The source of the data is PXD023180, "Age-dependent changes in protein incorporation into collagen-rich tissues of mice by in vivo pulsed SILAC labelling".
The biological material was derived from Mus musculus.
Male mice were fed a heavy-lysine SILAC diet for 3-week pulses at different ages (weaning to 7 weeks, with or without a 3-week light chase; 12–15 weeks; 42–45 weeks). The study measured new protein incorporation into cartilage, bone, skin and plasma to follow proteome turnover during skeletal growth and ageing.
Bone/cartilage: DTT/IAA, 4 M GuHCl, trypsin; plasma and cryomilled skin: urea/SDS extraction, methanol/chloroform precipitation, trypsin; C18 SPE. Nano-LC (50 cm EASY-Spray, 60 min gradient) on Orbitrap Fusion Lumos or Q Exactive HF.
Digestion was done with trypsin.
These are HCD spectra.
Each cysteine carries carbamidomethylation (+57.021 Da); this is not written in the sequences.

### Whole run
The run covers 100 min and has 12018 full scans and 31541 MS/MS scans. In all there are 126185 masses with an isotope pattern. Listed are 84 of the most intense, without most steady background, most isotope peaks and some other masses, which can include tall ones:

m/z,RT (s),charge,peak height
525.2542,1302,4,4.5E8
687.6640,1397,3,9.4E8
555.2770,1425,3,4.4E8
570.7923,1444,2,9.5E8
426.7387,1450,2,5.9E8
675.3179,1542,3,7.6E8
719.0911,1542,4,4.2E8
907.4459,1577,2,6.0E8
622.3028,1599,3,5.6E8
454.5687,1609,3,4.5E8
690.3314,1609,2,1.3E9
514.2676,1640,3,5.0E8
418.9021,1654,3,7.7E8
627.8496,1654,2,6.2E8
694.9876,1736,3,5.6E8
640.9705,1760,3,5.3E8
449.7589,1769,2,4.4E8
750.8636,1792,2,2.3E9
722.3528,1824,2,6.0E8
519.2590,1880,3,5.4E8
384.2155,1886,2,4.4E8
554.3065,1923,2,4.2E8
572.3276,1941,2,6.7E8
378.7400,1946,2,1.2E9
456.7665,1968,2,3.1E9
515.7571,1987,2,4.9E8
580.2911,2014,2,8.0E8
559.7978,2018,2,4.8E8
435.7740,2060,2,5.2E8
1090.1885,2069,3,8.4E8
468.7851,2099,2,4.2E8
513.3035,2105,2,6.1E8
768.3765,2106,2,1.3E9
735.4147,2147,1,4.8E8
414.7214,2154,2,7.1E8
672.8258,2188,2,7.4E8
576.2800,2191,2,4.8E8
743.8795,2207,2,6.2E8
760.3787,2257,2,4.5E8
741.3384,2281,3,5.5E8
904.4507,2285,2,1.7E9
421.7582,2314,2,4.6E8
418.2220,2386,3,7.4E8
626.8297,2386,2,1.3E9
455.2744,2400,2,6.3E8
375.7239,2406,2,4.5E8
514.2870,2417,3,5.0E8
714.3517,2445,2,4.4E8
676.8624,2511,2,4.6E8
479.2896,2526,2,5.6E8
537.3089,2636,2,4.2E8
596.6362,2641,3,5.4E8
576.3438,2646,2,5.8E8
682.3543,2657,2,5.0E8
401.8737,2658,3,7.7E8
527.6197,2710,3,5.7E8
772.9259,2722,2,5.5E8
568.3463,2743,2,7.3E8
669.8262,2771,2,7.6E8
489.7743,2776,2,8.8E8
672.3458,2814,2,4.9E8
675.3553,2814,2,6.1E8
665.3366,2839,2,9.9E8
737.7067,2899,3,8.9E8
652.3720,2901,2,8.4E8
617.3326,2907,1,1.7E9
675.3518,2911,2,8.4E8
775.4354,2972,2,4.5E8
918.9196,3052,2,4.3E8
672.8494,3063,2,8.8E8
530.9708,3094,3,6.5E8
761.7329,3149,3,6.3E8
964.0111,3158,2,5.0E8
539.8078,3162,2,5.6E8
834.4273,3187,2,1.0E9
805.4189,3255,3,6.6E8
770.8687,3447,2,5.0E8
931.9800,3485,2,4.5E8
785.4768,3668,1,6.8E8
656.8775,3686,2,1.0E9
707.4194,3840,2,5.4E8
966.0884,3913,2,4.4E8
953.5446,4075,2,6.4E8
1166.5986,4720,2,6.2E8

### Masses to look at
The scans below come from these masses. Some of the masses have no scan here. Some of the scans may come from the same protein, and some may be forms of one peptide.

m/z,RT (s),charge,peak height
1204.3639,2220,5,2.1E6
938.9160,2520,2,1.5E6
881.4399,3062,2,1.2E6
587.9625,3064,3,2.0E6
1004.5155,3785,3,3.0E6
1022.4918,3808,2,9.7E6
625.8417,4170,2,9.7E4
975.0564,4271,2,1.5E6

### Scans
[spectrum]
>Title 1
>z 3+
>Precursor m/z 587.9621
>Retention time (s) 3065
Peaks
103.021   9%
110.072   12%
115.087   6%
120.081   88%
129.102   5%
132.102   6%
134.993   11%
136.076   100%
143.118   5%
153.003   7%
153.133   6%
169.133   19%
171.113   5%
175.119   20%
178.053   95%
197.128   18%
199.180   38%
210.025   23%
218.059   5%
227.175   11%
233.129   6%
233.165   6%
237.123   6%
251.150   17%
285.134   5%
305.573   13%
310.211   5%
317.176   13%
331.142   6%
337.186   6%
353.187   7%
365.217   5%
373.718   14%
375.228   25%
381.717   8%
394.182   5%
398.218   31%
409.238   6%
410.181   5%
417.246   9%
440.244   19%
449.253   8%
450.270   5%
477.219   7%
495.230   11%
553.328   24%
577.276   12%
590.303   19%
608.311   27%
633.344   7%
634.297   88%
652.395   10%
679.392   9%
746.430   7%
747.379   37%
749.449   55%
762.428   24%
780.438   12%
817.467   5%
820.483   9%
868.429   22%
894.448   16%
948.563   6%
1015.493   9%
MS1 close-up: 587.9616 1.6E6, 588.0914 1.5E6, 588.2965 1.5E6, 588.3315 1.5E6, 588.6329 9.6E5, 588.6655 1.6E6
Assigned peaks:
| m/z | ion |
|---|---|
| 175.119 | y1 |
| 417.246 | y3 |
| 577.276 | y4 |
| 634.297 | y5 |
| 747.379 | y6 |
| 894.448 | y7 |
| 394.182 | b4 |
| 495.230 | b5 |
| 608.311 | b6 |
| 353.187 | b7 2+ |
| 868.429 | b8 |
| 1015.493 | b9 |
| 477.219 | b5-H2O |
| 590.303 | b6-H2O |
| 143.118 | LG-CO internal |
| 171.113 | LG internal |
| 218.059 | GC internal |
| 331.142 | LGC internal |
| 449.253 | HTLP internal |
| 110.072 | H immonium |
| 120.081 | F immonium |
| 136.076 | Y immonium |
Sequence: NAAHTLPYFLGCLER
Probability correct: 99%
Alternatives: none
Protein: Procollagen galactosyltransferase 2 (Colgalt2, Q6NVG7)

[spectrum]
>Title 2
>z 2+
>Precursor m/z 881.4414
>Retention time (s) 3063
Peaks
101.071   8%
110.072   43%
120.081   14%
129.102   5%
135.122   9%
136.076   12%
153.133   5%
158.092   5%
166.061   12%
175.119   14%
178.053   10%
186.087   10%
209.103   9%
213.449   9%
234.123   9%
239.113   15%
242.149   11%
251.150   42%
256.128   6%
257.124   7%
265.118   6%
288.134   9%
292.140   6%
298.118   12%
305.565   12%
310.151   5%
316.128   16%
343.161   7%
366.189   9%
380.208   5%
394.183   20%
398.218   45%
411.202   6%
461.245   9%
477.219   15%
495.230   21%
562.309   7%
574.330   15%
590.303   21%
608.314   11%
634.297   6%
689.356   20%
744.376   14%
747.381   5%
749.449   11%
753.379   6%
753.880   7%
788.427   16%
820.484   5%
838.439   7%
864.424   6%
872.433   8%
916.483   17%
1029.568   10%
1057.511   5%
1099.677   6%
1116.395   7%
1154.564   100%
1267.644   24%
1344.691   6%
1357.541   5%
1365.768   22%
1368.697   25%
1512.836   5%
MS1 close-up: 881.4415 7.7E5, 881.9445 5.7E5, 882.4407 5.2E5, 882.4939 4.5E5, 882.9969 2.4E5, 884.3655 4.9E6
Same neutral mass as scan 1, at another charge and at about the same time. Recurring here: that scan's b4, b5, b6, y1, y5 and y6.
Assigned peaks:
| m/z | ion |
|---|---|
| 175.119 | y1 |
| 634.297 | y5 |
| 747.381 | y6 |
| 1057.511 | y8 |
| 1154.564 | y9 |
| 1267.644 | y10 |
| 1368.697 | y11 |
| 753.379 | y12 2+ |
| 186.087 | b2 |
| 257.124 | b3 |
| 394.183 | b4 |
| 495.230 | b5 |
| 608.314 | b6 |
| 744.376 | y12-H2O 2+ |
| 239.113 | b3-H2O |
| 477.219 | b5-H2O |
| 590.303 | b6-H2O |
| 158.092 | a2 |
| 366.189 | a4 |
| 872.433 | p-H2O 2+ |
| 209.103 | AH internal |
| 292.140 | AHT-H2O internal |
| 310.151 | AHT internal |
| 110.072 | H immonium |
| 120.081 | F immonium |
| 136.076 | Y immonium |
| 753.880 | y12 2+ iso1 |
Sequence: NAAHTLPYFLGCLER
Probability correct: 99%
Alternatives: none
Protein: Procollagen galactosyltransferase 2 (Colgalt2, Q6NVG7)

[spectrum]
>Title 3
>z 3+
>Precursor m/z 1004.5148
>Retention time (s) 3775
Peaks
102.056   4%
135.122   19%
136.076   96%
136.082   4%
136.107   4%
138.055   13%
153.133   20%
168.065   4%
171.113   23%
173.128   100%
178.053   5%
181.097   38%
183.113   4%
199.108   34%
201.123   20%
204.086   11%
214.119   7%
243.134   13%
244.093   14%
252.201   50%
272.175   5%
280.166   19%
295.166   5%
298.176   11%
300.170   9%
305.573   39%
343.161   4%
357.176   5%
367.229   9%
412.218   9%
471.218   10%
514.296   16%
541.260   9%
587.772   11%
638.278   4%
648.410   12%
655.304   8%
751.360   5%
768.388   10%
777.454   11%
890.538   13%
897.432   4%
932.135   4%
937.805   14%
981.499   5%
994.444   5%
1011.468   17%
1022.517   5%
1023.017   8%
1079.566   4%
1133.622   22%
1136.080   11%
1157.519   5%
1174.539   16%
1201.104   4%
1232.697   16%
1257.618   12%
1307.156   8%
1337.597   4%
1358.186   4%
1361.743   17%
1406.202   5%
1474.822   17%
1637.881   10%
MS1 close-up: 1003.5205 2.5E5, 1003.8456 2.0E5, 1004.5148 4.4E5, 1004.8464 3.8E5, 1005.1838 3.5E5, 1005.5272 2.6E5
Assigned peaks:
| m/z | ion |
|---|---|
| 153.133 | y1 |
| 252.201 | y2 |
| 367.229 | y3 |
| 514.296 | y4 |
| 648.410 | y5 |
| 777.454 | y6 |
| 890.538 | y7 |
| 1133.622 | y9 |
| 1232.697 | y10 |
| 1361.743 | y11 |
| 1474.822 | y12 |
| 1637.881 | y13 |
| 1022.517 | y16 2+ |
| 1136.080 | y18 2+ |
| 1257.618 | y20 2+ |
| 1307.156 | y21 2+ |
| 1406.202 | y23 2+ |
| 937.805 | y23 3+ |
| 201.123 | b2 |
| 298.176 | b3 |
| 135.122 | y1-H2O |
| 136.107 | y1-NH3 |
| 183.113 | b2-H2O |
| 280.166 | b3-H2O |
| 173.128 | a2 |
| 171.113 | PT-CO internal |
| 181.097 | PT-H2O internal |
| 199.108 | PT internal |
| 214.119 | VN internal |
| 243.134 | LE internal |
| 244.093 | NE internal |
| 343.161 | VNE internal |
| 357.176 | ENL internal |
| 412.218 | PTVN internal |
| 471.218 | NENL internal |
| 541.260 | PTVNE internal |
| 655.304 | PTVNEN internal |
| 102.056 | E immonium |
| 136.076 | Y immonium |
| 1023.017 | y16 2+ iso1 |
Sequence: SIPTVNENLENYYLEVNELEK[Label:13C(6)]FDVK[Label:13C(6)]
Probability correct: 99%
Alternatives: none
Protein: Lumican (Lum, P51885)

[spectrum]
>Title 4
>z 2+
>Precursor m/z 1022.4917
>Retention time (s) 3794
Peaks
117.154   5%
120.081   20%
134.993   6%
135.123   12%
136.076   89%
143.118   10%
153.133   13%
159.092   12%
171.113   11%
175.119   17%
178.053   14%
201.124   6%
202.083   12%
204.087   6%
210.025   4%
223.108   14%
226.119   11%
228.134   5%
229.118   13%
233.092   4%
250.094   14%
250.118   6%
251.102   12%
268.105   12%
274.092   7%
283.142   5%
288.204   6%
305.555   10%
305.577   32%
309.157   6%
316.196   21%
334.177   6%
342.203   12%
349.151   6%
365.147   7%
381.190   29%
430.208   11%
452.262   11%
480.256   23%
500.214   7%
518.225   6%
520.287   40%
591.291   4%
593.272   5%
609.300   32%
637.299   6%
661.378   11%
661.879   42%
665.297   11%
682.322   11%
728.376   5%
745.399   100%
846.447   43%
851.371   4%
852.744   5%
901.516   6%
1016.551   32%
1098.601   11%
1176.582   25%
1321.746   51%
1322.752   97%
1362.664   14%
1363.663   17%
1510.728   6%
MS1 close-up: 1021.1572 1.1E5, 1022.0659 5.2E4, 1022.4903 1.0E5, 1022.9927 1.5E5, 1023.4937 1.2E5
Assigned peaks:
| m/z | ion |
|---|---|
| 153.133 | y1 |
| 316.196 | y2 |
| 520.287 | y4 |
| 745.399 | y6 |
| 846.447 | y7 |
| 1016.551 | y9 |
| 1176.582 | y10 |
| 1362.664 | y11 |
| 171.113 | b2 |
| 334.177 | b3 |
| 682.322 | b6 |
| 135.123 | y1-H2O |
| 728.376 | y6-NH3 |
| 518.225 | b5-NH3 |
| 665.297 | b6-NH3 |
| 851.371 | b7-NH3 |
| 143.118 | a2 |
| 202.083 | SN internal |
| 223.108 | YS-CO internal |
| 226.119 | PQ internal |
| 233.092 | YS-H2O internal |
| 251.102 | YS internal |
| 283.142 | PQG internal |
| 349.151 | SNF internal |
| 365.147 | YSN internal |
| 430.208 | PQGF internal |
| 593.272 | PQGFY internal |
| 120.081 | F immonium |
| 136.076 | Y immonium |
| 159.092 | W immonium |
| 1363.663 | y11 iso1 |
Sequence: GLYSNFWCGITPQGFYK[Label:13C(6)]
Probability correct: 99%
Alternatives: none
Protein: Procollagen galactosyltransferase 2 (Colgalt2, Q6NVG7)

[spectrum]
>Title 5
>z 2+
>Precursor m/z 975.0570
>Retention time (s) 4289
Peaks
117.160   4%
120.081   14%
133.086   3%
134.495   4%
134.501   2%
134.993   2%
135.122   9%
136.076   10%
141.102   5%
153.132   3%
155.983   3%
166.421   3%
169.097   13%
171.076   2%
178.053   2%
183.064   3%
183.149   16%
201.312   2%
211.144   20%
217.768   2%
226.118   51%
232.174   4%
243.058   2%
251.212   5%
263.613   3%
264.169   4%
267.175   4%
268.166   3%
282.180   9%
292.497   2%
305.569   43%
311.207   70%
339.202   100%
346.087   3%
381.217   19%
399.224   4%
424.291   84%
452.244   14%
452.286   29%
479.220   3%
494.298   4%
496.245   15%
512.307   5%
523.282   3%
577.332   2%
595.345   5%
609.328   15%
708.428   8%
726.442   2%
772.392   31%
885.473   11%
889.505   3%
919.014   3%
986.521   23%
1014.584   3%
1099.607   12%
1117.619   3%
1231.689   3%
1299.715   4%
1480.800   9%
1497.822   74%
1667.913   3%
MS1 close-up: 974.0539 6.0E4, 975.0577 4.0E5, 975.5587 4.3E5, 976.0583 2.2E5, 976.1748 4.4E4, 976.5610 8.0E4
Assigned peaks:
| m/z | ion |
|---|---|
| 153.132 | y1 |
| 267.175 | y2 |
| 381.217 | y3 |
| 496.245 | y4 |
| 609.328 | y5 |
| 772.392 | y6 |
| 885.473 | y7 |
| 986.521 | y8 |
| 1099.607 | y9 |
| 1299.715 | y11 |
| 1497.822 | y13 |
| 1667.913 | y15 |
| 211.144 | b2 |
| 282.180 | b3 |
| 339.202 | b4 |
| 452.286 | b5 |
| 135.122 | y1-H2O |
| 479.220 | y4-NH3 |
| 1480.800 | y13-NH3 |
| 264.169 | b3-H2O |
| 183.149 | a2 |
| 311.207 | a4 |
| 424.291 | a5 |
| 141.102 | PA-CO internal |
| 169.097 | PA internal |
| 226.118 | PAG internal |
| 268.166 | GLP internal |
| 399.224 | LPTS internal |
| 512.307 | PTSLL internal |
| 136.076 | Y immonium |
Sequence: LPAGLPTSLLTLYLDNNK[Label:13C(6)]
Probability correct: 99%
Alternatives: none
Protein: Lumican (Lum, P51885)

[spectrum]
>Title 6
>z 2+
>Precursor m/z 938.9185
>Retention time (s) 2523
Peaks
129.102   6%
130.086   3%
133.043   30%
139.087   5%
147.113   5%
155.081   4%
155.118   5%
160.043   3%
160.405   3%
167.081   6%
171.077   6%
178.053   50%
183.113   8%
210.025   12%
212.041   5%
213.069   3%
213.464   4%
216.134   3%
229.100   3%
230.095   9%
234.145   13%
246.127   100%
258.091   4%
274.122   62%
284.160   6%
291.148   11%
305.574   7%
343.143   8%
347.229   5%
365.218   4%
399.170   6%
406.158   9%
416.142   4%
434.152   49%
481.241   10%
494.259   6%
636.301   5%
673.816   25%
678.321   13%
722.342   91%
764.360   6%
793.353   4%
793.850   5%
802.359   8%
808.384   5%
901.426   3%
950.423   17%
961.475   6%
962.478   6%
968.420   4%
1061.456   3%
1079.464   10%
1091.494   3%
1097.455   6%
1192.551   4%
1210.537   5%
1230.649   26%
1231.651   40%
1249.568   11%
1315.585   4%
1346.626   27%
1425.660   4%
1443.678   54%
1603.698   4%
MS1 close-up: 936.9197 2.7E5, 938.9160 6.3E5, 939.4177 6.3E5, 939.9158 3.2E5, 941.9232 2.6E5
Assigned peaks:
| m/z | ion |
|---|---|
| 147.113 | y1 |
| 234.145 | y2 |
| 347.229 | y3 |
| 636.301 | y5 |
| 764.360 | y6 |
| 950.423 | y8 |
| 1079.464 | y9 |
| 1192.551 | y10 |
| 1249.568 | y11 |
| 1346.626 | y12 |
| 673.816 | y12 2+ |
| 1443.678 | y13 |
| 722.342 | y13 2+ |
| 1603.698 | y14 |
| 802.359 | y14 2+ |
| 274.122 | b2 |
| 434.152 | b3 |
| 129.102 | y1-H2O |
| 130.086 | y1-NH3 |
| 216.134 | y2-H2O |
| 1061.456 | y9-H2O |
| 1425.660 | y13-H2O |
| 793.353 | y14-H2O 2+ |
| 793.850 | y14-NH3 2+ |
| 416.142 | b3-H2O |
| 133.043 | a1 |
| 246.127 | a2 |
| 406.158 | a3 |
| 155.081 | PG internal |
| 230.095 | CP-CO internal |
| 258.091 | CP internal |
| 365.218 | PPGL internal |
| 494.259 | PPGLE internal |
Sequence: CICPPGLEGEQCELSK
Probability correct: 99%
Alternatives: none
Protein: Wnt inhibitory factor 1 (Wif1, Q9WUA1)

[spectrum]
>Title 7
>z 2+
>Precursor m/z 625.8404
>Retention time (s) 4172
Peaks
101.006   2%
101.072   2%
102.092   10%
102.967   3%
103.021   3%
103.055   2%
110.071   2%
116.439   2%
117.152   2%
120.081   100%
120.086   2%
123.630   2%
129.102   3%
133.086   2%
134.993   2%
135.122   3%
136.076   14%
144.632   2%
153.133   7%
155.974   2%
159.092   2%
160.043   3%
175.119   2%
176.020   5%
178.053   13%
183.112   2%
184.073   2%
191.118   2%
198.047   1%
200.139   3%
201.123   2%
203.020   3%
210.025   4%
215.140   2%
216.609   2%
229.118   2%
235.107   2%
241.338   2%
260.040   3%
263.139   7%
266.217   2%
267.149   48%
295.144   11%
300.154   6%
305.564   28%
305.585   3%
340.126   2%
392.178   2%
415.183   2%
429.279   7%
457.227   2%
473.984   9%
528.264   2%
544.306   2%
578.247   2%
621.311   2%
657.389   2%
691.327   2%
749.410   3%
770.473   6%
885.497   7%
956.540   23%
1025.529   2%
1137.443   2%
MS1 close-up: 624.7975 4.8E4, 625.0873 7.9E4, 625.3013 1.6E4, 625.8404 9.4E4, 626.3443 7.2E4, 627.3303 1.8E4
Assigned peaks:
| m/z | ion |
|---|---|
| 153.133 | y1 |
| 266.217 | y2 |
| 429.279 | y3 |
| 544.306 | y4 |
| 657.389 | y5 |
| 770.473 | y6 |
| 885.497 | y7 |
| 956.540 | y8 |
| 295.144 | b2 |
| 135.122 | y1-H2O |
| 267.149 | a2 |
| 201.123 | DL-CO internal |
| 229.118 | DL internal |
| 300.154 | ADL internal |
| 392.178 | LDY internal |
| 457.227 | DLLD internal |
| 120.081 | F immonium |
| 136.076 | Y immonium |
Sequence: FFADLLDYIK[Label:13C(6)]
Probability correct: 99%
Alternatives: none
Protein: Hypoxanthine-guanine phosphoribosyltransferase (Hprt1, P00493)

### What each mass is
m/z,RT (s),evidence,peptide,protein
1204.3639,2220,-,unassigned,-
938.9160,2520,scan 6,CICPPGLEGEQCELSK,Wif1
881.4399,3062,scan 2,NAAHTLPYFLGCLER,Colgalt2
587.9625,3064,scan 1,NAAHTLPYFLGCLER,Colgalt2
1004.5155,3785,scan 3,SIPTVNENLENYYLEVNELEK[Label:13C(6)]FDVK[Label:13C(6)],Lum
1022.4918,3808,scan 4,GLYSNFWCGITPQGFYK[Label:13C(6)],Colgalt2
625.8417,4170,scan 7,FFADLLDYIK[Label:13C(6)],Hprt1
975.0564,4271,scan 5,LPAGLPTSLLTLYLDNNK[Label:13C(6)],Lum

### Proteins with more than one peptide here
- Scans 1, 2 and 4: 2 peptides of Procollagen galactosyltransferase 2 (Colgalt2, Q6NVG7). These scans cover residues 62-76 and 196-212 of its 625 residues.
- Scans 3 and 5: 2 peptides of Lumican (Lum, P51885). These scans cover residues 199-216 and 268-292 of its 338 residues.